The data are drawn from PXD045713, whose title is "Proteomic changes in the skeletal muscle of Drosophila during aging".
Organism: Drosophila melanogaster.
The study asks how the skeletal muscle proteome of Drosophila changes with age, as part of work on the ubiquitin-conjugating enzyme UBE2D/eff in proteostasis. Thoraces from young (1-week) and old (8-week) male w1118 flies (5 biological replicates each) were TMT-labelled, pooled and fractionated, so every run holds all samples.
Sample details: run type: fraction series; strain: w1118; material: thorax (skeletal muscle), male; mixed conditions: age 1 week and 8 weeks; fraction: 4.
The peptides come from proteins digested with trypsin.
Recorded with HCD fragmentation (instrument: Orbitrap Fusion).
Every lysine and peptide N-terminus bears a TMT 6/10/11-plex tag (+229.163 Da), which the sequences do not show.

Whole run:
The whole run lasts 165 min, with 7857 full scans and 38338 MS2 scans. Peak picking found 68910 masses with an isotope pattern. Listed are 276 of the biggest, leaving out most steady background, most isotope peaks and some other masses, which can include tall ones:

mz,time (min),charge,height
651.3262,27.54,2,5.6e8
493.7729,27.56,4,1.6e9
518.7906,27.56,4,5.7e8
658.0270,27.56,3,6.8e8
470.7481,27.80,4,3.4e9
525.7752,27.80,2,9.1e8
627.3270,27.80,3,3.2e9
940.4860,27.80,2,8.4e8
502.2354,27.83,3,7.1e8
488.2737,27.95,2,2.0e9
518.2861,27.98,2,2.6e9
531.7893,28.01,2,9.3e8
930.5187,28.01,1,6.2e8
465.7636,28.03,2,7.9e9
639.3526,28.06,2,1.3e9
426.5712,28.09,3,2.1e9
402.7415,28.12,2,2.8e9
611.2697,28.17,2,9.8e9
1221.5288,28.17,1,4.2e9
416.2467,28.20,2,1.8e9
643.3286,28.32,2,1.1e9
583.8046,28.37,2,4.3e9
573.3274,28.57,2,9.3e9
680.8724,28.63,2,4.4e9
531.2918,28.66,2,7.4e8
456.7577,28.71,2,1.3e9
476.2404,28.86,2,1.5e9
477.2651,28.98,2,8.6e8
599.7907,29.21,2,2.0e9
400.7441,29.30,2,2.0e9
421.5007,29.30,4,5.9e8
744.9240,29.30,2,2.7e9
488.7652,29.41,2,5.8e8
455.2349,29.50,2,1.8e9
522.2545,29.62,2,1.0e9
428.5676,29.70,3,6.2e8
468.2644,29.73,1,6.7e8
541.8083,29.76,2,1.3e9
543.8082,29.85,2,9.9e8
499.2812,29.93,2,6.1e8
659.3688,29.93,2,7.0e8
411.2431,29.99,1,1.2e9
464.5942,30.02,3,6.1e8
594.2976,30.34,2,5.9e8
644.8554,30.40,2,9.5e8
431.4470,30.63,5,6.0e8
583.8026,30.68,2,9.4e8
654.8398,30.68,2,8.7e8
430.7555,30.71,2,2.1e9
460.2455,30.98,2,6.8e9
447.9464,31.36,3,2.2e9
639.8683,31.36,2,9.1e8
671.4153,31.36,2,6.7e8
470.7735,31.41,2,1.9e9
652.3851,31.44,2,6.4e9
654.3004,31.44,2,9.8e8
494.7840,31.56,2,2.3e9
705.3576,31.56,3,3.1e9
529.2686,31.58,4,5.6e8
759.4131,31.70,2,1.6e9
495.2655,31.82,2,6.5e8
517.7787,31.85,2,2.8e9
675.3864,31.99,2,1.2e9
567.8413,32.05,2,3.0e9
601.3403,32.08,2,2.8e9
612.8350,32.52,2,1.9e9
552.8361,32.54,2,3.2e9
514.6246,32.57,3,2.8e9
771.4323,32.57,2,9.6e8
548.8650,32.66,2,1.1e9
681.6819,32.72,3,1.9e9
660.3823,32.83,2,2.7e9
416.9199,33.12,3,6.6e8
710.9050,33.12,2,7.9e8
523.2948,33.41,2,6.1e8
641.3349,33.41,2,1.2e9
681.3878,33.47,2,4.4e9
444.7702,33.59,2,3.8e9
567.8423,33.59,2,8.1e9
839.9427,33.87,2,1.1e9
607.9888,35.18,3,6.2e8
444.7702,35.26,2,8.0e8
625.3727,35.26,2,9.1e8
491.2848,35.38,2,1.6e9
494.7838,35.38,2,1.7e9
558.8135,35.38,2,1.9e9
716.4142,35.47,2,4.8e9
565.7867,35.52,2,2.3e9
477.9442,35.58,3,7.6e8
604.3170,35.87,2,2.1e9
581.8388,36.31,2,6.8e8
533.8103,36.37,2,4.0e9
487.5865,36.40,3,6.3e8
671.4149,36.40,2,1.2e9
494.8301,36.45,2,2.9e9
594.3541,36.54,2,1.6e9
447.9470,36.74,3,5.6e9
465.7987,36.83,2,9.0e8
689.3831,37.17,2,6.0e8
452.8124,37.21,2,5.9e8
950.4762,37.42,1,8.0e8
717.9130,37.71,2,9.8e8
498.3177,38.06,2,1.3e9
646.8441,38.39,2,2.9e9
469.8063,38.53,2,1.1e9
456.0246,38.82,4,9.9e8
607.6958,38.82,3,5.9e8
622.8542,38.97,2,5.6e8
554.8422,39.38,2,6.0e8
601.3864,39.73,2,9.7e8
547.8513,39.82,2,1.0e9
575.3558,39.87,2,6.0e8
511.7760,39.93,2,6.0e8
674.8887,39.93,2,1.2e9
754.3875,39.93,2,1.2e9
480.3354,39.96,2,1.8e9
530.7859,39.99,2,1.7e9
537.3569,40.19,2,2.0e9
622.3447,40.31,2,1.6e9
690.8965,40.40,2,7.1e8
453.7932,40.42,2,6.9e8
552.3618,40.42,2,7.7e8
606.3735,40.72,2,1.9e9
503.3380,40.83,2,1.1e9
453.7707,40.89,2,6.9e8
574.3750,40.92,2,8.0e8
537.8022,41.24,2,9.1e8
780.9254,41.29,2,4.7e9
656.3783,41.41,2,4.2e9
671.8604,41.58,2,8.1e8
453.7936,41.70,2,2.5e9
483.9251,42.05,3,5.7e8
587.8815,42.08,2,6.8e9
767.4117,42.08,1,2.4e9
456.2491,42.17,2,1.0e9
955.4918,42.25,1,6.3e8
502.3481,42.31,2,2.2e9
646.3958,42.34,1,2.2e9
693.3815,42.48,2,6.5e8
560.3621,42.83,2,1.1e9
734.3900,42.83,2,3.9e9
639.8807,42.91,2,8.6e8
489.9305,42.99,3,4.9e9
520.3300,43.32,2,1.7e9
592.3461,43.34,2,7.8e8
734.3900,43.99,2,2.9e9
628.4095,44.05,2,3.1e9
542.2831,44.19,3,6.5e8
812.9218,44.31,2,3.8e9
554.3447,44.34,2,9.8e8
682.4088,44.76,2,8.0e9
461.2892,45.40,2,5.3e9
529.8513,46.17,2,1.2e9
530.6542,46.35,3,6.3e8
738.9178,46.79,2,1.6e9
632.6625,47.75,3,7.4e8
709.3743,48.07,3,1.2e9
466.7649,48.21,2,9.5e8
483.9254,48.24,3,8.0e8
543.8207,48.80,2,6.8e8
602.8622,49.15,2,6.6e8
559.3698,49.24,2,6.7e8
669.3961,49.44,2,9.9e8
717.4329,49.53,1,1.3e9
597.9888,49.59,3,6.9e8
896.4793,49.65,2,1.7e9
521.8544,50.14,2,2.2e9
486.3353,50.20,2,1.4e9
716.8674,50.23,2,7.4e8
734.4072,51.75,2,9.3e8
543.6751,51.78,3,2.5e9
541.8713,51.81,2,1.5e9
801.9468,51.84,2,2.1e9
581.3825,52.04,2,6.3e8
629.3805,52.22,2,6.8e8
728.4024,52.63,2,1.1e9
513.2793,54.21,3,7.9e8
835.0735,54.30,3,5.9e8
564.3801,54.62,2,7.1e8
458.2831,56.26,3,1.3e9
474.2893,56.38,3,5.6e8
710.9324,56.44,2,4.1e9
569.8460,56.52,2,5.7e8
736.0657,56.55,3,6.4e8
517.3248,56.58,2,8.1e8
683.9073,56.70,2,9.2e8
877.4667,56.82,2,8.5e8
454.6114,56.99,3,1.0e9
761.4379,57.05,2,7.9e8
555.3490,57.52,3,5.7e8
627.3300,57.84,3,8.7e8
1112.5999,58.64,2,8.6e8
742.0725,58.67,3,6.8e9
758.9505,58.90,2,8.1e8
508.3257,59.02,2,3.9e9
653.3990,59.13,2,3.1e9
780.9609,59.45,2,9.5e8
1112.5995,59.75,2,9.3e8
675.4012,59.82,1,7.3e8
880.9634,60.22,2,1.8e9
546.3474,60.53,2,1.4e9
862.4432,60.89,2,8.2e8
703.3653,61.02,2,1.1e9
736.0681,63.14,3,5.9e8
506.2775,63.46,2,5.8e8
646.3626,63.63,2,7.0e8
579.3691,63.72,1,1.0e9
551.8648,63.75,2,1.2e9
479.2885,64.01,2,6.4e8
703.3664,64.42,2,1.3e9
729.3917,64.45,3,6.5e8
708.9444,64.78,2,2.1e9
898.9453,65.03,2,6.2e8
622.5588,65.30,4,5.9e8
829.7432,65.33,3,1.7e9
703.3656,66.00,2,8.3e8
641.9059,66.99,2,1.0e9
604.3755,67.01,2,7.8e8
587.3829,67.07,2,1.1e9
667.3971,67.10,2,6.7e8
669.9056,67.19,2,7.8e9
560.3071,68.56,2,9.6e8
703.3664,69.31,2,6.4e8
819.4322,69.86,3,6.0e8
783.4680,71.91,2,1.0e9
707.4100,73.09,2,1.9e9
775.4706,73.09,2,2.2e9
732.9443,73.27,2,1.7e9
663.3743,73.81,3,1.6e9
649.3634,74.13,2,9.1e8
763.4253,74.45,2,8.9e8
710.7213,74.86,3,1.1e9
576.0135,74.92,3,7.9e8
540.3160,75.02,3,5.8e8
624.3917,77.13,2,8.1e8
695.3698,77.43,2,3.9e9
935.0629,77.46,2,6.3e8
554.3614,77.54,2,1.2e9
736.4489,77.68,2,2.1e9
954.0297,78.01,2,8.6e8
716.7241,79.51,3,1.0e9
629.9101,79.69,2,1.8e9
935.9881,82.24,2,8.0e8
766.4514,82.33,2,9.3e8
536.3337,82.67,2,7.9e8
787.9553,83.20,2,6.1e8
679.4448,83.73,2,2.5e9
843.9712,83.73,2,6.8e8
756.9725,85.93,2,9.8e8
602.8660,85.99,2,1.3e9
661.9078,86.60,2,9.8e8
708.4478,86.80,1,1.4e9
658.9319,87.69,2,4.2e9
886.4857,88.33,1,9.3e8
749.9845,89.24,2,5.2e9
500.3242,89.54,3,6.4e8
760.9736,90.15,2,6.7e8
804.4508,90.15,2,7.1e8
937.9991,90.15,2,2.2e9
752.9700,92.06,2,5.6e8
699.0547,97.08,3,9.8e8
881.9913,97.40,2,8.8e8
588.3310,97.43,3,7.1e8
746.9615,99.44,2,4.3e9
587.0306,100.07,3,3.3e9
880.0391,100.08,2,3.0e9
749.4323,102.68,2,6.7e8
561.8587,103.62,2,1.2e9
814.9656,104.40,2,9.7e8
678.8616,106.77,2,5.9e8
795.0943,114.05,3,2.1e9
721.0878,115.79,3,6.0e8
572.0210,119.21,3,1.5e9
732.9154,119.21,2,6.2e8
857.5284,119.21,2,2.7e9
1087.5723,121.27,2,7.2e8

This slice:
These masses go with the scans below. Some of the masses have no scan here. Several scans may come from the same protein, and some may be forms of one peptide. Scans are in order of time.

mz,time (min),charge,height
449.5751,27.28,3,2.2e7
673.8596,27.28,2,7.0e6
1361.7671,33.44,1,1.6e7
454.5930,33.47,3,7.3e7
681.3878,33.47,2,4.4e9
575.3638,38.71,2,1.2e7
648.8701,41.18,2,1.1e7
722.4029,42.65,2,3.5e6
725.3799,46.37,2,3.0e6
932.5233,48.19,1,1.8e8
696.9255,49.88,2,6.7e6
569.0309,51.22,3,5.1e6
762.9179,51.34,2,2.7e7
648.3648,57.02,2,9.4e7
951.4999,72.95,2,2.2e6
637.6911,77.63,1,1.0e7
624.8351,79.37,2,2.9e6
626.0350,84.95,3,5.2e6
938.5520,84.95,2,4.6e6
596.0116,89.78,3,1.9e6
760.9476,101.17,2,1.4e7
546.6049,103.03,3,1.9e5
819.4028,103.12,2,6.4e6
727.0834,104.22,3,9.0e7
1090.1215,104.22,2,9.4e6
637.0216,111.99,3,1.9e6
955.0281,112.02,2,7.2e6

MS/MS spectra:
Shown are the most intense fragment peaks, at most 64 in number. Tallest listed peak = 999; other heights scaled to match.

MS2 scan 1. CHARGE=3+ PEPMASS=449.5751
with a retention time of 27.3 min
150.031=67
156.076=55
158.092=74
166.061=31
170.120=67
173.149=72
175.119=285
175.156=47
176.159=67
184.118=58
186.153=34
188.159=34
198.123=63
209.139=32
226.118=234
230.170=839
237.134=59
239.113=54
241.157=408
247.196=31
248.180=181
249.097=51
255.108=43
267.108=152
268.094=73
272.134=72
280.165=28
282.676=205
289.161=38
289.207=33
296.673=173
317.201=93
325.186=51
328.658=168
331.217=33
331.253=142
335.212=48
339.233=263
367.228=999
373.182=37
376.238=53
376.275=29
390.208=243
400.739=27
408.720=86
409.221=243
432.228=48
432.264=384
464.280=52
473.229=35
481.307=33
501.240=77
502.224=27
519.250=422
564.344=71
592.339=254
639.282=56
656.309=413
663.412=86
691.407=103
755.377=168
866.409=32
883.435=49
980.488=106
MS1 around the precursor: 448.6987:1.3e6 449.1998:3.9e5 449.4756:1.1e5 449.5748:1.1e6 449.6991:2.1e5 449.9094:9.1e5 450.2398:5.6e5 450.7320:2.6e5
Sequence: HPQVHETNR
Estimated probability: 99%
Protein: GH03273p (CG8128, Q961V9)
Peak labels:
- b1, 367.228
- whole tag, 230.170
- y4, 519.250
- y5, 656.309
- y1, 175.119
- a1, 339.233
- b3, 592.339
- y3, 390.208
- int(PQ), 226.118
- b3 2+, 296.673
- y6, 755.377
- y5 2+, 328.658
- int(HE), 267.108
- y8, 980.488
- b4, 691.407
- a4, 663.412
- y4-H2O, 501.240
- y1-NH3, 158.092
- y2-NH3, 272.134
- a3, 564.344
- int(PQ-CO), 198.123
- int(VH), 237.134
- b1 2+, 184.118
- y5-NH3, 639.282
- int(HE-CO), 239.113
- b2, 464.280
- int(HE-H2O), 249.097
- int(PQV), 325.186
- y7, 883.435
- y2, 289.161
- y3-NH3, 373.182
- int(VH-CO), 209.139
- y7-NH3, 866.409
- y4-NH3, 502.224

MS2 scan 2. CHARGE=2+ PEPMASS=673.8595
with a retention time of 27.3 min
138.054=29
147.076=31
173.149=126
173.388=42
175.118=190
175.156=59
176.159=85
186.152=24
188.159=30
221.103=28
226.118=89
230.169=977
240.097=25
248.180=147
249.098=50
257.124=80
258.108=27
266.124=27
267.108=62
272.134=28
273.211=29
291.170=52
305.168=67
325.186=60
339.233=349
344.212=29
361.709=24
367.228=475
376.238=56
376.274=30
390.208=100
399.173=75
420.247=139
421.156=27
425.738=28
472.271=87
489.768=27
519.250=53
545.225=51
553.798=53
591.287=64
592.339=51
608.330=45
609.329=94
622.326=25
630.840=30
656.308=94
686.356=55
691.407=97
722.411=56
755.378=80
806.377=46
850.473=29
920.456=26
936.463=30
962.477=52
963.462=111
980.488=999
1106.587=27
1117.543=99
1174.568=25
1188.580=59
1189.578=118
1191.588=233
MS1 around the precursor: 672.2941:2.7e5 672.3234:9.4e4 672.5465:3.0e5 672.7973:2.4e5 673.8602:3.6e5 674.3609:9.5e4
Same neutral mass as scan 1, at another charge and at about the same time. Recurring here: scan 1's b3, b4, y1, y3, y4, y5, y6 and y8.
Sequence: HPQVHETNR
Estimated probability: 99%
Protein: GH03273p (CG8128, Q961V9)
Peak labels:
- y8, 980.488
- whole tag, 230.169
- b1, 367.228
- a1, 339.233
- y1, 175.118
- y8-NH3, 963.462
- y3, 390.208
- b4, 691.407
- y5, 656.308
- int(PQ), 226.118
- y6, 755.378
- int(PQVHE), 591.287
- int(HE), 267.108
- int(PQV), 325.186
- y4, 519.250
- y8-H2O, 962.477
- b3, 592.339
- int(HE-H2O), 249.098
- y2-NH3, 272.134

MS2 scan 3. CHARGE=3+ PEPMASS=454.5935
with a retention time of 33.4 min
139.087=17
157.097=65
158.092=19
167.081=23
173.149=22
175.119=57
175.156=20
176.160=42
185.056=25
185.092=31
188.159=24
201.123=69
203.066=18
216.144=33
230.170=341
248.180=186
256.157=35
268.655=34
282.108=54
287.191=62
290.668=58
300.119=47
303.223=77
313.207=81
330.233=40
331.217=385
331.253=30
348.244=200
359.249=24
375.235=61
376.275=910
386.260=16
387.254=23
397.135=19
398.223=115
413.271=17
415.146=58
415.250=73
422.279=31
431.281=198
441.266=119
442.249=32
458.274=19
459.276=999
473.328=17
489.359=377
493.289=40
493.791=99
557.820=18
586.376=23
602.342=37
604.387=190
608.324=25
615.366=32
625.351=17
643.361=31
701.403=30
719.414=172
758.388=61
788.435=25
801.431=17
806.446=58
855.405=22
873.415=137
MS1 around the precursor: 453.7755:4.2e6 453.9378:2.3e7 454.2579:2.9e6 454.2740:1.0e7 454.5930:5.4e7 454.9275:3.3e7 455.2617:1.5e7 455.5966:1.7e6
Sequence: TQPSDDLK
Estimated probability: 99%
Protein: Superoxide dismutase [Mn], mitochondrial (Sod2, Q00637)
Peak labels:
- b2, 459.276
- y1, 376.275
- b1, 331.217
- y2, 489.359
- whole tag, 230.170
- a2, 431.281
- y3, 604.387
- y4, 719.414
- b6, 873.415
- b2-H2O, 441.266
- a1, 303.223
- int(PS-CO), 157.097
- b5, 758.388
- int(PSDD), 415.146
- y5, 806.446
- int(PSD-H2O), 282.108
- int(PSD), 300.119
- b2-NH3, 442.249
- a4, 615.366
- b4, 643.361
- int(PS), 185.092
- y4-H2O, 701.403
- y5-H2O, 788.435
- int(SD-H2O), 185.056
- y1-NH3, 359.249
- int(PS-H2O), 167.081
- y3-H2O, 586.376
- b6-H2O, 855.405
- int(SD), 203.066
- b4-H2O, 625.351

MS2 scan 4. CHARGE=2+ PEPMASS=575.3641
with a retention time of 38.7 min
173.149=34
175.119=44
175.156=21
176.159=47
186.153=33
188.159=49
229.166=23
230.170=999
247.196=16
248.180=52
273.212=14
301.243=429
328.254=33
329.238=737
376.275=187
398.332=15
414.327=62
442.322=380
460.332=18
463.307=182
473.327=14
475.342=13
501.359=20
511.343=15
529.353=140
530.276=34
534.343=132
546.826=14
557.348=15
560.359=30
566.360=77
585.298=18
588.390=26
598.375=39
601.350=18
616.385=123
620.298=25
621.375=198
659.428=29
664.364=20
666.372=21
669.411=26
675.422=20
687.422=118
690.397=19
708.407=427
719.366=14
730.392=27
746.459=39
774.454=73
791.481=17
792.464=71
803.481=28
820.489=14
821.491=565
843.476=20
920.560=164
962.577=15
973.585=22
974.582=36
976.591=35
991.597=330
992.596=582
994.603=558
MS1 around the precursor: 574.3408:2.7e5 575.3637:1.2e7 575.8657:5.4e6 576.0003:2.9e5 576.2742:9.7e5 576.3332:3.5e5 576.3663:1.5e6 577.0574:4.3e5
Sequence: VLSSASK
Estimated probability: 99%
Protein: CAP, isoform R (CAP, Q966V0)
Peak labels:
- whole tag, 230.170
- b1, 329.238
- y6, 821.491
- a1, 301.243
- y5, 708.407
- b2, 442.322
- y4, 621.375
- y1, 376.275
- y2, 463.307
- b3, 529.353
- y3, 534.343
- b4, 616.385
- b5, 687.422
- parent-H2O 2+, 566.360
- b6, 774.454
- a2, 414.327
- a6, 746.459
- b4-H2O, 598.375
- a5, 659.428
- y6-H2O, 803.481
- a4, 588.390
- b5-H2O, 669.411
- a3, 501.359
- y5-H2O, 690.397
- b3-H2O, 511.343

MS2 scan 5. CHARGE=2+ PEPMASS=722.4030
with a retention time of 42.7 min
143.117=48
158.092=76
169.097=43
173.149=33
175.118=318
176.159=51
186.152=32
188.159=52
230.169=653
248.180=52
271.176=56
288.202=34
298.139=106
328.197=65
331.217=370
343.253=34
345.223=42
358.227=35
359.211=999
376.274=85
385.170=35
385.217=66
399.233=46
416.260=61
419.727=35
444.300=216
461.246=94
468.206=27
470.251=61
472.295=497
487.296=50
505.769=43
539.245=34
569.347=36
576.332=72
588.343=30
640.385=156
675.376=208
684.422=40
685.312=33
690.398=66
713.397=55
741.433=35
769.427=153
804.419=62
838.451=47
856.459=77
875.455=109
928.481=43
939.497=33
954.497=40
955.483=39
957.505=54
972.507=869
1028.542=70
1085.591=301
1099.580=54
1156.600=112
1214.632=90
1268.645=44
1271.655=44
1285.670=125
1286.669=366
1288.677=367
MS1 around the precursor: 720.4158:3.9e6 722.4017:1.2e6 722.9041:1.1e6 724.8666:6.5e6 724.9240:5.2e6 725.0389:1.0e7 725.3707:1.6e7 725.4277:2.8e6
Sequence: ELPAESTAAGIR
Estimated probability: 99%
Protein: sphingosine kinase (Sk1, Q9VYY8)
Peak labels:
- b1, 359.211
- y10, 972.507
- whole tag, 230.169
- b2, 472.295
- a1, 331.217
- y1, 175.118
- y11, 1085.591
- a2, 444.300
- y7, 675.376
- b4, 640.385
- b5, 769.427
- b10, 1156.600
- y9, 875.455
- int(PAE), 298.139
- b6, 856.459
- y1-NH3, 158.092
- b8, 1028.542
- y3-NH3, 328.197
- y8, 804.419
- y4, 416.260
- y2-NH3, 271.176
- parent-H2O 2+, 713.397
- b7, 957.505
- b9, 1099.580
- y5, 487.296
- b6-H2O, 838.451
- y4-NH3, 399.233
- int(PA), 169.097
- y3, 345.223
- y10-H2O, 954.497
- y10-NH3, 955.483
- b3, 569.347
- int(PAES), 385.170
- a5, 741.433
- y2, 288.202
- b7-H2O, 939.497
- y6, 588.343

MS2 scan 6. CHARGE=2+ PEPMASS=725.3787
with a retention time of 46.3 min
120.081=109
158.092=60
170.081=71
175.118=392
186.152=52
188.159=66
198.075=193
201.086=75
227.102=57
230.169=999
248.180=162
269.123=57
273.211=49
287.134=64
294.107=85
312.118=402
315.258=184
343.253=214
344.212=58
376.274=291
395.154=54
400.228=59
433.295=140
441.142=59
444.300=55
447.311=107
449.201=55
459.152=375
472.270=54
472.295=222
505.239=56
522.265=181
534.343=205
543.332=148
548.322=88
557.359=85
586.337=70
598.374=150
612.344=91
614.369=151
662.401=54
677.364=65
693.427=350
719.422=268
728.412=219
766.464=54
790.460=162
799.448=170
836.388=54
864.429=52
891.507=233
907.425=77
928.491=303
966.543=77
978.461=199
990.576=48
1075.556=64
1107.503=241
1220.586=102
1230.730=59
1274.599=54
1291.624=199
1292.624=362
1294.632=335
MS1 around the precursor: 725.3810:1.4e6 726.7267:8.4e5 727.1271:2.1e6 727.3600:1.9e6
Sequence: IEAANAEFAER
Estimated probability: 99%
Protein: sphingosine kinase (Sk1, Q9VYY8)
Peak labels:
- whole tag, 230.169
- y1, 175.118
- b7, 928.491
- y10, 1107.503
- b2, 472.295
- b5, 728.412
- b1, 343.253
- y9, 978.461
- a1, 315.258
- y4, 522.265
- b6, 799.448
- b4, 614.369
- b3, 543.332
- immonium F, 120.081
- y8, 907.425
- y2-NH3, 287.134
- b8, 1075.556
- y1-NH3, 158.092
- y4-NH3, 505.239
- a2, 444.300
- y7, 836.388

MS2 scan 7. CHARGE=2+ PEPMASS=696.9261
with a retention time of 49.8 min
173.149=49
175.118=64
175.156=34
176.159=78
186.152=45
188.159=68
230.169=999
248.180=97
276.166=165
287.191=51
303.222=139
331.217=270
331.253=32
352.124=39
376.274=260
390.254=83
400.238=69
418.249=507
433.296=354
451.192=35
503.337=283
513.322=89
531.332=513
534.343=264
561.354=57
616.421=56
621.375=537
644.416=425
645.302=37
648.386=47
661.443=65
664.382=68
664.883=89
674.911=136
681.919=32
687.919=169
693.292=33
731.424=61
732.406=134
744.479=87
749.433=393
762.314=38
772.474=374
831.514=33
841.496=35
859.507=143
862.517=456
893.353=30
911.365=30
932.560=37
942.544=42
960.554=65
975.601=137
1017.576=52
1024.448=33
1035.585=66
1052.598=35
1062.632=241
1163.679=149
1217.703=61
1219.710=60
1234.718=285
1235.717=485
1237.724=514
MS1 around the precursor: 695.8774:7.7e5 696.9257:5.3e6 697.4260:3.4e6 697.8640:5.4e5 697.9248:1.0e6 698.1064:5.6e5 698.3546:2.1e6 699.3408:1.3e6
Sequence: TSILQSTGK
Estimated probability: 99%
Protein: Hyrax (hyx, Q9VHI1)
Peak labels:
- whole tag, 230.169
- y4, 621.375
- b3, 531.332
- b2, 418.249
- y6, 862.517
- b4, 644.416
- y5, 749.433
- b5, 772.474
- y2, 433.296
- a3, 503.337
- b1, 331.217
- y3, 534.343
- y1, 376.274
- y8, 1062.632
- parent-H2O 2+, 687.919
- b6, 859.507
- a1, 303.222
- y7, 975.601
- y5-NH3, 732.406
- b3-H2O, 513.322
- a5, 744.479
- a2, 390.254
- b2-H2O, 400.238
- b7, 960.554
- y5-H2O, 731.424
- a4, 616.421
- b8, 1017.576
- b7-H2O, 942.544
- a7, 932.560
- b6-H2O, 841.496
- a6, 831.514

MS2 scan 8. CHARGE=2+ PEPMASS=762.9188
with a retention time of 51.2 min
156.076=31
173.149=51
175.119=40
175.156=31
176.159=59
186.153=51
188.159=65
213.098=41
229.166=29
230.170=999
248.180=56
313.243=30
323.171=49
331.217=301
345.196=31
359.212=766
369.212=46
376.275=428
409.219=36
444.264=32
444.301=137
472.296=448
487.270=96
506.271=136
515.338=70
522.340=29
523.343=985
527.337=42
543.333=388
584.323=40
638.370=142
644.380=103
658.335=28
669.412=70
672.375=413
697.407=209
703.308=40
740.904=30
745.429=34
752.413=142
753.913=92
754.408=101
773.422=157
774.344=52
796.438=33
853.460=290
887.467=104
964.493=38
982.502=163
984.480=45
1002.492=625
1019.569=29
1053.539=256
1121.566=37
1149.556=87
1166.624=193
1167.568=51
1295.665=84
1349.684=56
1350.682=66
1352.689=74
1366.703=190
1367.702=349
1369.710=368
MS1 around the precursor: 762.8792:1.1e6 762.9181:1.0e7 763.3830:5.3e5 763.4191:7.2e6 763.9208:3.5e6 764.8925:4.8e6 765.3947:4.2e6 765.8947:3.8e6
Sequence: ELAETNDFK
Estimated probability: 99%
Protein: Oligopeptide transporter 1 (CG32780, X2JCG8)
Peak labels:
- whole tag, 230.170
- y2, 523.343
- b1, 359.212
- b7, 1002.492
- b2, 472.296
- y1, 376.275
- b4, 672.375
- b3, 543.333
- a1, 331.217
- y5, 853.460
- y7, 1053.539
- y8, 1166.624
- y6, 982.502
- b5, 773.422
- y3, 638.370
- y4, 752.413
- a2, 444.301
- b6, 887.467
- a4, 644.380
- parent-NH3 2+, 754.408
- parent-H2O 2+, 753.913
- b8, 1149.556
- a3, 515.338
- b7-H2O, 984.480
- y6-H2O, 964.493
- a8, 1121.566
- a5, 745.429

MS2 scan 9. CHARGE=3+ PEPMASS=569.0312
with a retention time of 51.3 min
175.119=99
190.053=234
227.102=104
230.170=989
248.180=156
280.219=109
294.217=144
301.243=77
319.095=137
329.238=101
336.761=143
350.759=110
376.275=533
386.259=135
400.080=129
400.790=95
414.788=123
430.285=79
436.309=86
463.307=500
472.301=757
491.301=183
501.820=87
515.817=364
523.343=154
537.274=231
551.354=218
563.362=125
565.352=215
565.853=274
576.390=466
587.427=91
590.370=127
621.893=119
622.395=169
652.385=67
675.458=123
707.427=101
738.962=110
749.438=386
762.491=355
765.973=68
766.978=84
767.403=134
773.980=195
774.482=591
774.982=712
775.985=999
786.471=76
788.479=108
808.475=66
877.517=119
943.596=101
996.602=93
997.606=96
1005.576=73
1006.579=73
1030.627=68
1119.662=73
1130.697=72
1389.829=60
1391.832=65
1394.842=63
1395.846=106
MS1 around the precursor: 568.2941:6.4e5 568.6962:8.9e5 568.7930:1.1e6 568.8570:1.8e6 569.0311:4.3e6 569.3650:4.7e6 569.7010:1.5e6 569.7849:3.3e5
Sequence: KIQDSVLSK
Estimated probability: 99%
Protein: Golgi phosphoprotein 3 homolog sauron (sau, Q9VQ93)
Peak labels:
- whole tag, 230.170
- b4 2+, 472.301
- y1, 376.275
- y2, 463.307
- y3, 576.390
- b5 2+, 515.817
- y5, 762.491
- b6 2+ iso1, 565.853
- b6 2+, 565.352
- b7 2+ iso1, 622.395
- b1 2+, 294.217
- b3 2+, 414.788
- y4, 675.458
- y6, 877.517
- b7 2+, 621.893
- b2 2+, 350.759
- b4, 943.596
- b1, 587.427
- y7 iso1, 1006.579
- y7, 1005.576
- b5, 1030.627

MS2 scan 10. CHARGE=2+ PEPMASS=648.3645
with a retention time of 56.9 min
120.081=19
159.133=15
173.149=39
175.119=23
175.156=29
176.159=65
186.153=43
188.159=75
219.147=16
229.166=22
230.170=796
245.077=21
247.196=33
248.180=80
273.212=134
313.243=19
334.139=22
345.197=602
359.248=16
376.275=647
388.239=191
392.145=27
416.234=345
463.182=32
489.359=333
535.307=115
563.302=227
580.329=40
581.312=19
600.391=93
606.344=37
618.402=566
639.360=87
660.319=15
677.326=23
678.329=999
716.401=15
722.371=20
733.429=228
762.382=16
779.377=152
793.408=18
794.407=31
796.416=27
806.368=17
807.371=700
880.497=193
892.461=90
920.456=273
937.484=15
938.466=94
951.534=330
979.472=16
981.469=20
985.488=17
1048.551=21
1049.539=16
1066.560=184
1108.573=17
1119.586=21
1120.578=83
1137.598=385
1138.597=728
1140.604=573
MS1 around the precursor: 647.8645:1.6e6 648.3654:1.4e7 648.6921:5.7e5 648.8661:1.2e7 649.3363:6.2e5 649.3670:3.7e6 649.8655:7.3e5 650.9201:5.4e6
Sequence: DAFDEIK
Estimated probability: 99%
Protein: MIP05539p (Dmel\CG31195, Q8IN49)
Peak labels:
- b4, 678.329
- whole tag, 230.170
- b5, 807.371
- y1, 376.275
- b1, 345.197
- y3, 618.402
- b2, 416.234
- y2, 489.359
- y6, 951.534
- b6, 920.456
- y4, 733.429
- b3, 563.302
- y5, 880.497
- a2, 388.239
- a5, 779.377
- a3, 535.307
- y3-H2O, 600.391
- a6, 892.461
- parent-H2O 2+, 639.360
- int(AFDE), 463.182
- int(FDE), 392.145
- int(AFD), 334.139
- int(DE), 245.077
- immonium F, 120.081
- y1-NH3, 359.248
- b4-H2O, 660.319
- y4-NH3, 716.401

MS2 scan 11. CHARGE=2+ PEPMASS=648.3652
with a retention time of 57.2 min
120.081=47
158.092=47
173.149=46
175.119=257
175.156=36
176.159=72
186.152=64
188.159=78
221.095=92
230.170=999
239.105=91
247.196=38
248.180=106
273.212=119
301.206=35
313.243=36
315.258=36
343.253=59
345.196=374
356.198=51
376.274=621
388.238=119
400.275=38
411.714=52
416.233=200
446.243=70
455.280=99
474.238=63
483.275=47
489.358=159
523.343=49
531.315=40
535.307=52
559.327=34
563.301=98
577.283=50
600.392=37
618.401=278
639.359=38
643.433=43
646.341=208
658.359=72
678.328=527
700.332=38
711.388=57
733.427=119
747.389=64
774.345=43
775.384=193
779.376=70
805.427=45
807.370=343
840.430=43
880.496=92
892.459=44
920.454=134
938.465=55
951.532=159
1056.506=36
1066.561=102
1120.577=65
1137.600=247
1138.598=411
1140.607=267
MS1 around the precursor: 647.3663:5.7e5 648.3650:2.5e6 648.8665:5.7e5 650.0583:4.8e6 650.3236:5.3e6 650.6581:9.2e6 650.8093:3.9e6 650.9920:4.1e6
Same precursor as scan 10 and at about the same time. Recurring here: that scan's b5, b6, y1, y2, y3, y4, y5 and y6.
Sequence: DAFDEIK
Estimated probability: 99%
Protein: MIP05539p (Dmel\CG31195, Q8IN49)
Peak labels:
- whole tag, 230.170
- y1, 376.274
- b4, 678.328
- b1, 345.196
- b5, 807.370
- y3, 618.401
- b2, 416.233
- y6, 951.532
- y2, 489.358
- b6, 920.454
- y4, 733.427
- a2, 388.238
- b3, 563.301
- y5, 880.496
- a5, 779.376
- a3, 535.307
- immonium F, 120.081
- a6, 892.459
- parent-H2O 2+, 639.359
- y3-H2O, 600.392

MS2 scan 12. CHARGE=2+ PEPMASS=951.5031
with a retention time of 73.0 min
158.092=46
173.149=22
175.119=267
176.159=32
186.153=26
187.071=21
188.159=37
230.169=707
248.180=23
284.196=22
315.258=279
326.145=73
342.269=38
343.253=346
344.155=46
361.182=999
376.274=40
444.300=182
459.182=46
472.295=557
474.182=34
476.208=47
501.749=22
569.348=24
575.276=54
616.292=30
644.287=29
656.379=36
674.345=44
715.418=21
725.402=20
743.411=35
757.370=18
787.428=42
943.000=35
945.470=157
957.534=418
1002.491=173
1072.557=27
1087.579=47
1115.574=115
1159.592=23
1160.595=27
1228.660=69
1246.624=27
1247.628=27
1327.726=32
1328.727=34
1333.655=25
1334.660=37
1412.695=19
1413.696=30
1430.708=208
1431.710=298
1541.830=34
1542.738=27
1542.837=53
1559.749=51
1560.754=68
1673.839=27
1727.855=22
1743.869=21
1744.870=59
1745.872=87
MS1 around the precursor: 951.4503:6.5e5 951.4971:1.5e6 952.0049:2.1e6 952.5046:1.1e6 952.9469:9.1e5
Sequence: IEPSSSDGILVVDGER
Estimated probability: 99%
Protein: sphingosine kinase (Sk1, Q9VYY8)
Peak labels:
- y3, 361.182
- whole tag, 230.169
- b2, 472.295
- y9, 957.534
- b1, 343.253
- y14 iso1, 1431.710
- a1, 315.258
- y1, 175.119
- y14, 1430.708
- a2, 444.300
- b8, 1002.491
- b7, 945.470
- b9, 1115.574
- b10, 1228.660
- y15 iso1, 1560.754
- y5, 575.276
- b13 iso1, 1542.837
- y15, 1559.749
- a9, 1087.579
- y4, 476.208
- y1-NH3, 158.092
- y3-NH3, 344.155
- y4-NH3, 459.182
- y6, 674.345
- y7, 787.428
- y13 iso1, 1334.660
- b4, 656.379
- b5, 743.411
- b13, 1541.830
- int(PSSSD), 474.182
- b11 iso1, 1328.727
- b11, 1327.726
- y14-H2O iso1, 1413.696
- y10, 1072.557
- y11 iso1, 1160.595
- y12 iso1, 1247.628
- y12, 1246.624
- y13, 1333.655
- b3, 569.348
- y11, 1159.592
- int(GIL), 284.196
- int(GE), 187.071
- a5, 715.418
- b5-H2O, 725.402
- y14-H2O, 1412.695

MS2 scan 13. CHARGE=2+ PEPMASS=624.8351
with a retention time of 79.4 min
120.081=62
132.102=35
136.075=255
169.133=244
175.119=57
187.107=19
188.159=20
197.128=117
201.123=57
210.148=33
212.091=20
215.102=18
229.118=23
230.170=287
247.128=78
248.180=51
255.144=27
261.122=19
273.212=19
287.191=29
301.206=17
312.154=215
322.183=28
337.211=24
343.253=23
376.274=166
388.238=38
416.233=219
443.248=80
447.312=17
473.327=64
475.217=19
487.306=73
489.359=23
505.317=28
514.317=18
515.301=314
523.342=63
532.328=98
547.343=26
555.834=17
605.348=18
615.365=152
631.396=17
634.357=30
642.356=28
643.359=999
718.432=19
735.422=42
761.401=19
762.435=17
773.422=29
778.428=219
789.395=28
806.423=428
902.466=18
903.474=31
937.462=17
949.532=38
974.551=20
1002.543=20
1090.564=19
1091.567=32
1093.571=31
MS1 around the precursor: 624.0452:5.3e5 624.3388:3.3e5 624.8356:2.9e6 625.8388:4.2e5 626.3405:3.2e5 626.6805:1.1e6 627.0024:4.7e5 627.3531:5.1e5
Sequence: GEVQYPVDL
Estimated probability: 99%
Protein: Alpha-galactosidase (Dmel\CG5731, Q9VL27)
Peak labels:
- b4, 643.359
- b5, 806.423
- b3, 515.301
- whole tag, 230.170
- immonium Y, 136.075
- int(PV-CO), 169.133
- b2, 416.233
- a5, 778.428
- int(PVD), 312.154
- a4, 615.365
- int(PV), 197.128
- y4, 443.248
- y2, 247.128
- a3, 487.306
- a2, 388.238
- y1, 132.102
- b6, 903.474
- b1, 287.191
- b5-NH3, 789.395
- y2-H2O, 229.118
- a7, 974.551
- b7, 1002.543
- int(YP), 261.122
- int(YPVD), 475.217
- int(VD-CO), 187.107
- int(VD), 215.102

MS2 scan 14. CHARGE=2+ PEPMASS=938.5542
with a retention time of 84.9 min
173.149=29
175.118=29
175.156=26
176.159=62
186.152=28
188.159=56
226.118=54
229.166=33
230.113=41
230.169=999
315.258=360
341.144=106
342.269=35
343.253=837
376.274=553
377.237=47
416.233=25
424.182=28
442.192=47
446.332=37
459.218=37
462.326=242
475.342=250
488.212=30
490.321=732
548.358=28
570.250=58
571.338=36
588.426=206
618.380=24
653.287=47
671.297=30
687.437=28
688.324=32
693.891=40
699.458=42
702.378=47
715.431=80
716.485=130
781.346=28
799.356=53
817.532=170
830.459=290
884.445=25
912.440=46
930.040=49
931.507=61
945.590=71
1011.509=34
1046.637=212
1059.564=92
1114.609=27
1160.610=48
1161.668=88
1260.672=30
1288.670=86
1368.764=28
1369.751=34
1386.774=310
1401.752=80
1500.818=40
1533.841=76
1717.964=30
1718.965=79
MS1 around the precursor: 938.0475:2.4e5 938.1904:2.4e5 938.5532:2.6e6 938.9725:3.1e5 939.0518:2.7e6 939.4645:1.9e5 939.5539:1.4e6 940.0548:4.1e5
Sequence: LFPQDTQTQLVK
Estimated probability: 90%
Protein: E3 UFM1-protein ligase 1 homolog (Ufl1, Q9VI55)
Peak labels:
- whole tag, 230.169
- b1, 343.253
- b2, 490.321
- y1, 376.274
- a1, 315.258
- y10, 1386.774
- b5, 830.459
- y2, 475.342
- a2, 462.326
- y7, 1046.637
- y3, 588.426
- y5, 817.532
- y4, 716.485
- int(PQD), 341.144
- b7, 1059.564
- y8, 1161.668
- b9, 1288.670
- b4, 715.431
- b10, 1401.752
- y11, 1533.841
- y6, 945.590
- b6, 931.507
- int(PQDTQ), 570.250
- int(PQ), 226.118
- parent-NH3 2+, 930.040
- b8, 1160.610
- int(PQDT), 442.192
- y4-NH3, 699.458
- int(TQ), 230.113
- y10 2+, 693.891
- b11, 1500.818
- int(TQTQ), 459.218
- y10-NH3, 1369.751
- int(PQDTQT), 671.297
- int(FPQD), 488.212
- a9, 1260.672
- a4, 687.437
- y10-H2O, 1368.764

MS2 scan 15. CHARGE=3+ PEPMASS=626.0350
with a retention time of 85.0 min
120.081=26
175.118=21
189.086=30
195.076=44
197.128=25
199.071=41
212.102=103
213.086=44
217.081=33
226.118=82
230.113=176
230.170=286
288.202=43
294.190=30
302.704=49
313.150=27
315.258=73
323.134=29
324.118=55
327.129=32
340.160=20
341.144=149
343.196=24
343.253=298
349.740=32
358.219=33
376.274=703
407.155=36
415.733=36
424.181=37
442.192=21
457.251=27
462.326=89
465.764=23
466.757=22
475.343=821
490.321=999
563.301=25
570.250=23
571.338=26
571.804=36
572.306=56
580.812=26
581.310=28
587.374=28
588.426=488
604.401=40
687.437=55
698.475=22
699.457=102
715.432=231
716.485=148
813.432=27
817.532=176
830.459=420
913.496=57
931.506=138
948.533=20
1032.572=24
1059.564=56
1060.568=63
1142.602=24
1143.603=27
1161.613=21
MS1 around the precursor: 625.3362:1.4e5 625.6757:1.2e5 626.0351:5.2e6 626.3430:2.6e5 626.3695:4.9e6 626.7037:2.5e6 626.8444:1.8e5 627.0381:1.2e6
Same neutral mass as scan 14, in a different charge state and at about the same time. Shared peaks include scan 14's b5, b6, b7, y1, y2, y3, y4 and y5.
Sequence: LFPQDTQTQLVK
Estimated probability: 99%
Protein: E3 UFM1-protein ligase 1 homolog (Ufl1, Q9VI55)
Peak labels:
- b2, 490.321
- y2, 475.343
- y1, 376.274
- y3, 588.426
- b5, 830.459
- b1, 343.253
- whole tag, 230.170
- b4, 715.432
- int(TQ), 230.113
- y5, 817.532
- int(PQD), 341.144
- y4, 716.485
- b6, 931.506
- int(TQ-H2O), 212.102
- y4-NH3, 699.457
- a2, 462.326
- int(PQ), 226.118
- a1, 315.258
- b7 iso1, 1060.568
- b6-H2O, 913.496
- b7, 1059.564
- a4, 687.437
- int(DT-H2O), 199.071
- int(DT), 217.081
- int(DT-CO), 189.086
- b3, 587.374
- b8-H2O iso1, 1143.603
- b5-NH3, 813.432
- immonium F, 120.081
- int(TQL), 343.196
- b8-H2O, 1142.602
- int(PQDTQ), 570.250
- y4-H2O, 698.475
- int(PQDT), 442.192

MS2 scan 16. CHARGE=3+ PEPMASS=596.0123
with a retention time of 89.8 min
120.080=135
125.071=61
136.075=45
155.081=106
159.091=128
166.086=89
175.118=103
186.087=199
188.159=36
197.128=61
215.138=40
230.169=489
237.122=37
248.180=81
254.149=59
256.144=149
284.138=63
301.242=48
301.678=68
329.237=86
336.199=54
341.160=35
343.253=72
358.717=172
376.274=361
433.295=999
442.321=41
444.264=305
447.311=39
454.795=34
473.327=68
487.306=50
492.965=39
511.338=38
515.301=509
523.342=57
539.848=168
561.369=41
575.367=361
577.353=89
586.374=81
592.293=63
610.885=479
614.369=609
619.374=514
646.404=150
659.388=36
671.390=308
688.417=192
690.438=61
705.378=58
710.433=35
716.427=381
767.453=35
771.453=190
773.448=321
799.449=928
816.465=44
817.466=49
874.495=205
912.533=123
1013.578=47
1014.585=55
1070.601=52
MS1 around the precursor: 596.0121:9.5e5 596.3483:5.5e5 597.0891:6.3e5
Sequence: VDAVGQITGPWGK
Estimated probability: 99%
Protein: MIP13952p (CG31530-RA, D2NUL5)
Peak labels:
- y2, 433.295
- b6, 799.449
- b4, 614.369
- y3, 619.374
- b3, 515.301
- whole tag, 230.169
- y4, 716.427
- y1, 376.274
- y5, 773.448
- b5, 671.390
- b2, 444.264
- y6, 874.495
- int(GQ), 186.087
- a6, 771.453
- y4 2+, 358.717
- int(PW-CO), 256.144
- immonium W, 159.091
- b7, 912.533
- int(GP), 155.081
- b1, 329.237
- a4, 586.374
- y3-NH3 2+, 301.678
- int(PW), 284.138
- int(IT-H2O), 197.128
- b8 iso1, 1014.585
- b9, 1070.601
- a3, 487.306
- a1, 301.242
- b8, 1013.578
- int(IT), 215.138
- int(GPW), 341.160

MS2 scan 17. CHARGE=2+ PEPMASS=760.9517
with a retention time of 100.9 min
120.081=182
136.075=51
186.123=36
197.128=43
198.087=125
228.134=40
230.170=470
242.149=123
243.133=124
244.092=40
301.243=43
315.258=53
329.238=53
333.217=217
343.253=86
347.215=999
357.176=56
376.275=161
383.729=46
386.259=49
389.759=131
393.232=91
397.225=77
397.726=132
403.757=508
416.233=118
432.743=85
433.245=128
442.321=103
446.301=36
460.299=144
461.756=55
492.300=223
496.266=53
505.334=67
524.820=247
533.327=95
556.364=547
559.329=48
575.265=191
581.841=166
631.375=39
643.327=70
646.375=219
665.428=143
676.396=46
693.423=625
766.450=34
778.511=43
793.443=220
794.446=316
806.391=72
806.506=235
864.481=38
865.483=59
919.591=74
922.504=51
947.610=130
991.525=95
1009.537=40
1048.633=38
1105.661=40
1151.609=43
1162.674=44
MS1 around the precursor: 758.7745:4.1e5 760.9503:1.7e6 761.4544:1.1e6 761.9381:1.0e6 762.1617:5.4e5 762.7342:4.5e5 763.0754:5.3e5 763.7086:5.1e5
Sequence: ADPILMFQK
Estimated probability: 20%
Runners-up: ADPLIMFQK [20%]
Protein: Fatty acid desaturase (Desat1, Q9U972), if the peptide is right
Peak labels for the first candidate:
- whole tag, 230.170
- immonium F, 120.081
- y1, 376.275
- b2, 416.233
- y7, 1105.661

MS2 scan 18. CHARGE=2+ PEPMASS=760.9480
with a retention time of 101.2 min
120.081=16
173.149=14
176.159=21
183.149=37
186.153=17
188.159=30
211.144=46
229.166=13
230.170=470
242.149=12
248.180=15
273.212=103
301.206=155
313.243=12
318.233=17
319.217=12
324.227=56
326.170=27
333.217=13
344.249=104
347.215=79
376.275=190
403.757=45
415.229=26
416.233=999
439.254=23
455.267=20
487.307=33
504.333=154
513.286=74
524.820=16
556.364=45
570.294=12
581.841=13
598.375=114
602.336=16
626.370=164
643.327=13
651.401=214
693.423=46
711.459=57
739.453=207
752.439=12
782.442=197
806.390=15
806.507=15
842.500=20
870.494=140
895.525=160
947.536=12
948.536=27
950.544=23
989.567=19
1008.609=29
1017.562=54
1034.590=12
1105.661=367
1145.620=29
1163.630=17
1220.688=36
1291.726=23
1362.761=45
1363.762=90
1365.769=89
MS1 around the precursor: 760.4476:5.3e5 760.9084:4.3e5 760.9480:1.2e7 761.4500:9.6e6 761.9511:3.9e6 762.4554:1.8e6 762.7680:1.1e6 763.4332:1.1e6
Sequence: ADPILMFQK
Estimated probability: 50%
Runners-up: ADPLIMFQK [50%]
Protein: Fatty acid desaturase (Desat1, Q9U972)
Peak labels for the first candidate:
- b2, 416.233
- whole tag, 230.170
- y7, 1105.661
- y3, 651.401
- b5, 739.453
- y4, 782.442
- y1, 376.275
- b4, 626.370
- y5, 895.525
- b1, 301.206
- y2, 504.333
- b6, 870.494
- a4, 598.375
- a1, 273.212
- b3, 513.286
- a5, 711.459
- int(PIL), 324.227
- b7, 1017.562
- int(PI), 211.144
- int(PI-CO), 183.149
- y8, 1220.688
- y2-NH3, 487.307
- y6, 1008.609
- b8, 1145.620
- int(DPI), 326.170
- int(DPIL), 439.254
- int(PILM), 455.267
- a6, 842.500
- a7, 989.567
- immonium F, 120.081
- y8-NH3 2+, 602.336
- parent-NH3 2+, 752.439

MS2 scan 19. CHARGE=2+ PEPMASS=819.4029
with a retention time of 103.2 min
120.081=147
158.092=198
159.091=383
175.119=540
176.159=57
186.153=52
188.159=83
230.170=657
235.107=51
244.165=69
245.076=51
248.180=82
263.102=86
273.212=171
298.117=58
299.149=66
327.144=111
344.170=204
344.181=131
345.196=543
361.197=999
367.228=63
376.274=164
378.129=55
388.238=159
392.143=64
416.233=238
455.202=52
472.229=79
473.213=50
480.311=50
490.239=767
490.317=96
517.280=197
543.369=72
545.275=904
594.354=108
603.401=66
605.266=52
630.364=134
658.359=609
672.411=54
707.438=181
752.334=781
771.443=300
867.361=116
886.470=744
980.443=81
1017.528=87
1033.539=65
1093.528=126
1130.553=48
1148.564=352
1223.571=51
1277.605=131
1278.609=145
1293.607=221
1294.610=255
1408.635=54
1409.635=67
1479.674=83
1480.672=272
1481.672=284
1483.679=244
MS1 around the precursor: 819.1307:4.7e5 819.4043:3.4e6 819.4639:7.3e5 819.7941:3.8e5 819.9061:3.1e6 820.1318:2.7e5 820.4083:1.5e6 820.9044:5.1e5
Sequence: DAELLDFDEWR
Estimated probability: 99%
Protein: CAP, isoform R (CAP, Q966V0)
Peak labels:
- y2, 361.197
- b3, 545.275
- y5, 752.334
- y3, 490.239
- b6, 886.470
- whole tag, 230.170
- b4, 658.359
- b1, 345.196
- y1, 175.119
- immonium W, 159.091
- b8, 1148.564
- b5, 771.443
- y10 iso1, 1294.610
- b2, 416.233
- y10, 1293.607
- y2-NH3, 344.170
- y1-NH3, 158.092
- a3, 517.280
- a2, 388.238
- immonium F, 120.081
- b9 iso1, 1278.609
- a4, 630.364
- b9, 1277.605
- y8, 1093.528
- y6, 867.361
- int(DF), 263.102
- y7, 980.443
- y3-H2O, 472.229
- b7, 1033.539
- int(FDE), 392.143
- int(DFD), 378.129
- y4, 605.266
- int(DE), 245.076
- int(DF-CO), 235.107
- y3-NH3, 473.213
- b8-H2O, 1130.553

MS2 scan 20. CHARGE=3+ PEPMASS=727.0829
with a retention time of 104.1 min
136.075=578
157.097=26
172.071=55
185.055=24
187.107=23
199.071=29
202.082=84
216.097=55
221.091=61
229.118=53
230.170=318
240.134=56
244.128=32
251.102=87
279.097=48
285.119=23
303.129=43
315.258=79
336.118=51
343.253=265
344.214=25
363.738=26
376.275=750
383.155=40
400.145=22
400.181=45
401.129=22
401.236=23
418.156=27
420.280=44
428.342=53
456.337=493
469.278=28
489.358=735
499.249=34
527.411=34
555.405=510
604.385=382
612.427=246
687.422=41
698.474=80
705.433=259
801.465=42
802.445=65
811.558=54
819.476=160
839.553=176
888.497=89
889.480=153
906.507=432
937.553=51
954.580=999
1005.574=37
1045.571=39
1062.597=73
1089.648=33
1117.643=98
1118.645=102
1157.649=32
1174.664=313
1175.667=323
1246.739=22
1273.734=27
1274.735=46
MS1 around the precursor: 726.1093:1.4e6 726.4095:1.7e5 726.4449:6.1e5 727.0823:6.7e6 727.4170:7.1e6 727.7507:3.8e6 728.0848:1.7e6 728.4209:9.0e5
Sequence: LIVGNLDYGVSNTDIK
Estimated probability: 99%
Protein: LD24793p (Ref1, Q9V3E7)
Peak labels:
- b7, 954.580
- y1, 376.275
- y2, 489.358
- immonium Y, 136.075
- b3, 555.405
- b2, 456.337
- y6, 906.507
- y3, 604.385
- b9 iso1, 1175.667
- whole tag, 230.170
- b9, 1174.664
- b1, 343.253
- y4, 705.433
- b4, 612.427
- b6, 839.553
- y5, 819.476
- y6-NH3, 889.480
- b8 iso1, 1118.645
- b8, 1117.643
- y6-H2O, 888.497
- int(DY-CO), 251.102
- int(SN), 202.082
- a1, 315.258
- y8, 1062.597
- y5-NH3, 802.445
- int(YG), 221.091
- int(GN), 172.071
- int(NT), 216.097
- a6, 811.558
- int(LD), 229.118
- a2, 428.342
- int(DYG), 336.118
- b7-NH3, 937.553
- int(DY), 279.097
- int(GNLD), 400.181
- int(SNT), 303.129
- y5-H2O, 801.465
- y4-H2O, 687.422
- y8-NH3, 1045.571
- y7, 1005.574
- a3, 527.411
- a8, 1089.648
- int(GVS), 244.128
- int(SNTD), 418.156
- b10, 1273.734
- int(VG), 157.097
- y4-H2O 2+, 344.214
- int(VS), 187.107
- int(SNT-H2O), 285.119
- y5-H2O 2+, 401.236

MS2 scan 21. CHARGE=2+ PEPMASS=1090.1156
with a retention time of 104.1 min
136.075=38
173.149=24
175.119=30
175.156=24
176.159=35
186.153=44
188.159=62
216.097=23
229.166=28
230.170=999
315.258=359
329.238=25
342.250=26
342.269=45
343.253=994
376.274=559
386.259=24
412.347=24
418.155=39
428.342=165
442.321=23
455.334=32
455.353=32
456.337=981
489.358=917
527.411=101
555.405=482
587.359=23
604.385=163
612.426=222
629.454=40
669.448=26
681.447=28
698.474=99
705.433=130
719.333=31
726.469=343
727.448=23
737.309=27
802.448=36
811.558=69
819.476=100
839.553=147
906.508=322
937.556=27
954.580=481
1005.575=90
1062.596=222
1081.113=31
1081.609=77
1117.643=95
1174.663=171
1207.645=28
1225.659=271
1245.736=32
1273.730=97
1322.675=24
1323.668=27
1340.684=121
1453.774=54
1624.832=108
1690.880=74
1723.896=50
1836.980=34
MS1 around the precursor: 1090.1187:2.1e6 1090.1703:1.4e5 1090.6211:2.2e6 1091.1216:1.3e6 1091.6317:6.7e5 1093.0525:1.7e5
Same neutral mass as scan 20, in a different charge state and at about the same time. Shared peaks include scan 20's y1, y2, y3, y4, y5, y6, y7 and y8.
Sequence: LIVGNLDYGVSNTDIK
Estimated probability: 99%
Protein: LD24793p (Ref1, Q9V3E7)
Peak labels:
- whole tag, 230.170
- b1, 343.253
- b2, 456.337
- y2, 489.358
- y1, 376.274
- b3, 555.405
- b7, 954.580
- a1, 315.258
- b5, 726.469
- y6, 906.508
- y9, 1225.659
- y8, 1062.596
- b4, 612.426
- b9, 1174.663
- a2, 428.342
- y3, 604.385
- b6, 839.553
- y4, 705.433
- y10, 1340.684
- y13, 1624.832
- a3, 527.411
- y5, 819.476
- a5, 698.474
- b10, 1273.730
- b8, 1117.643
- y7, 1005.575
- parent-NH3 2+, 1081.609
- b14, 1690.880
- a6, 811.558
- y11, 1453.774
- y14, 1723.896
- int(SNTD), 418.155
- immonium Y, 136.075
- y5-NH3, 802.448
- y15, 1836.980
- a10, 1245.736
- parent-H2O 2+, 1081.113
- y9-H2O, 1207.645
- b7-NH3, 937.556
- y10-NH3, 1323.668
- y10-H2O, 1322.675
- y3-NH3, 587.359
- int(NT), 216.097

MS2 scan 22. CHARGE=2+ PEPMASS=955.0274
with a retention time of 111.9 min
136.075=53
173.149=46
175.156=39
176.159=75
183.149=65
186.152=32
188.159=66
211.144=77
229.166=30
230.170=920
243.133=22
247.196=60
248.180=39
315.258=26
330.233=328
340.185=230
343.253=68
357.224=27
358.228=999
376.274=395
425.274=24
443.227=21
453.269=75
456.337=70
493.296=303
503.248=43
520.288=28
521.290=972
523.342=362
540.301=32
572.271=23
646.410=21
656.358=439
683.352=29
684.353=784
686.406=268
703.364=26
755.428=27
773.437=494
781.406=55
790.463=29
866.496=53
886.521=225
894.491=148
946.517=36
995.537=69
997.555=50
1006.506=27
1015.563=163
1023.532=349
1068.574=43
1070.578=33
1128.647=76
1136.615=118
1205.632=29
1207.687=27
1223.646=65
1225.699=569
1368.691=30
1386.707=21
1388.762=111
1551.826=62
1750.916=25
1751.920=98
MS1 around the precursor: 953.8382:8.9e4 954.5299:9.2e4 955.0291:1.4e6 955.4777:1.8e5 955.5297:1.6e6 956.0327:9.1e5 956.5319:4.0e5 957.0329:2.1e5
Sequence: QYYPLEISYFK
Estimated probability: 99%
Protein: COP9 signalosome complex subunit 5 (CSN5, Q9XZ58)
Peak labels:
- b1, 358.228
- b2, 521.290
- whole tag, 230.170
- b3, 684.353
- y8, 1225.699
- y4, 773.437
- a3, 656.358
- y1, 376.274
- y2, 523.342
- b6, 1023.532
- a1, 330.233
- a2, 493.296
- y3, 686.406
- int(PLE), 340.185
- y5, 886.521
- y6, 1015.563
- b5, 894.491
- b7, 1136.615
- y9, 1388.762
- int(PL), 211.144
- y7, 1128.647
- int(PLEI), 453.269
- a6, 995.537
- b8, 1223.646
- int(PL-CO), 183.149
- y10, 1551.826
- b4, 781.406
- immonium Y, 136.075
- a5, 866.496
- y6-H2O, 997.555
- int(YPLE), 503.248
- parent-NH3 2+, 946.517
- int(PLEIS), 540.301
- b9-H2O, 1368.691
- b8-H2O, 1205.632
- y4-H2O, 755.428
- b6-NH3, 1006.506
- y8-H2O, 1207.687
- int(PLEISY), 703.364
- int(LE), 243.133
- b9, 1386.707

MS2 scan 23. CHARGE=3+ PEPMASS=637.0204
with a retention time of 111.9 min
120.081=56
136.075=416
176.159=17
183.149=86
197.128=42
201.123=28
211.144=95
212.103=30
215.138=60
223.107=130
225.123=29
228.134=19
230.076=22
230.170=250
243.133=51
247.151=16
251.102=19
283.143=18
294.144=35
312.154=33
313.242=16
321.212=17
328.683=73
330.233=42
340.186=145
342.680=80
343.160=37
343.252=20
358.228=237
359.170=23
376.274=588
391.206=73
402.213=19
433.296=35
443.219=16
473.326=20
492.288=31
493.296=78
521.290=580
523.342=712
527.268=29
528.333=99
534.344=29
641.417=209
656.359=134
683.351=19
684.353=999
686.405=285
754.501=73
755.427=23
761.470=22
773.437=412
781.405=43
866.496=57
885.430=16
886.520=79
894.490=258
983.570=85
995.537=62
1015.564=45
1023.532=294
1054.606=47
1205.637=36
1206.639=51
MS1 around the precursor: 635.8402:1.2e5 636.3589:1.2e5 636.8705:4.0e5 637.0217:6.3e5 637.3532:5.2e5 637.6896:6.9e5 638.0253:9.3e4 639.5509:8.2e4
The same neutral mass as scan 22, at another charge and at about the same time. Shared peaks include scan 22's b5, b6, y1, y2, y3, y4, y5 and y6.
Sequence: QYYPLEISYFK
Estimated probability: 99%
Protein: COP9 signalosome complex subunit 5 (CSN5, Q9XZ58)
Peak labels:
- b3, 684.353
- y2, 523.342
- y1, 376.274
- b2, 521.290
- immonium Y, 136.075
- y4, 773.437
- b6, 1023.532
- y3, 686.405
- b5, 894.490
- whole tag, 230.170
- b1, 358.228
- int(PLE), 340.186
- a3, 656.359
- int(SY-CO), 223.107
- int(PL), 211.144
- int(PL-CO), 183.149
- y5, 886.520
- a2, 493.296
- a6, 995.537
- int(LE-CO), 215.138
- a5, 866.496
- immonium F, 120.081
- int(LE), 243.133
- b8-H2O iso1, 1206.639
- y6, 1015.564
- b4, 781.405
- a1, 330.233
- b8-H2O, 1205.637
- int(LE-H2O), 225.123
- int(IS), 201.123
- y4-H2O, 755.427
- int(SY), 251.102

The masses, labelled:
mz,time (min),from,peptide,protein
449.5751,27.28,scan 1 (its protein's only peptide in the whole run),HPQVHETNR,GH03273p (Q961V9) (rests on one peptide)
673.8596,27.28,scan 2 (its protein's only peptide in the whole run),HPQVHETNR,GH03273p (Q961V9) (rests on one peptide)
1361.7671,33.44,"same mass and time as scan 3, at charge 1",TQPSDDLK,Sod2
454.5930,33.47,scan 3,TQPSDDLK,Sod2
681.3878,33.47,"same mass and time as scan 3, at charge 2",TQPSDDLK,Sod2
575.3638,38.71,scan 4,VLSSASK,CAP
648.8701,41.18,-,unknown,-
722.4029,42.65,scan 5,ELPAESTAAGIR,Sk1
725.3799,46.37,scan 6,IEAANAEFAER,Sk1
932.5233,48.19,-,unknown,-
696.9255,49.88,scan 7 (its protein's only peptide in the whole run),TSILQSTGK,hyx (rests on one peptide)
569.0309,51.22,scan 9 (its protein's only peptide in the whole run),KIQDSVLSK,sau (rests on one peptide)
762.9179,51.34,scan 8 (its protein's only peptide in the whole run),ELAETNDFK,Oligopeptide transporter 1 (X2JCG8) (rests on one peptide)
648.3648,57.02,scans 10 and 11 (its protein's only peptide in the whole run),DAFDEIK,MIP05539p (Q8IN49) (rests on one peptide)
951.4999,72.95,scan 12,IEPSSSDGILVVDGER,Sk1
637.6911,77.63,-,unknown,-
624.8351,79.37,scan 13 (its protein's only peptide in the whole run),GEVQYPVDL,Alpha-galactosidase (Q9VL27) (rests on one peptide)
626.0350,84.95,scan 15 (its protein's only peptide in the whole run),LFPQDTQTQLVK,Ufl1 (rests on one peptide)
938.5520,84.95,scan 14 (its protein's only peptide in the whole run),LFPQDTQTQLVK,Ufl1 (rests on one peptide)
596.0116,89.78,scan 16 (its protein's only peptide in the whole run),VDAVGQITGPWGK,MIP13952p (D2NUL5) (rests on one peptide)
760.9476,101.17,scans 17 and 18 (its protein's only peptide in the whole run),ADPILMFQK (I or L uncertain),Desat1 (rests on one peptide)
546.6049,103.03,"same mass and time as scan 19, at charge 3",DAELLDFDEWR,CAP
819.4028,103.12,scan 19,DAELLDFDEWR,CAP
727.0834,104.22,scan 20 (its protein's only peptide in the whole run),LIVGNLDYGVSNTDIK,Ref1 (rests on one peptide)
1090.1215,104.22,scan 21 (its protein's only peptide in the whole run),LIVGNLDYGVSNTDIK,Ref1 (rests on one peptide)
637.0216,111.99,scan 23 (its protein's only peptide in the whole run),QYYPLEISYFK,CSN5 (rests on one peptide)
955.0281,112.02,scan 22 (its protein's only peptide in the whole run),QYYPLEISYFK,CSN5 (rests on one peptide)

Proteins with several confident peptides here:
- Scans 4 and 19: 2 peptides of CAP, isoform R (CAP, Q966V0). These scans cover residues 222-228 and 717-727 of its 1743 residues.
- Scans 5, 6 and 12: 3 peptides of sphingosine kinase (Sk1, Q9VYY8). These scans cover residues 406-417, 494-504 and 603-618 of its 641 residues.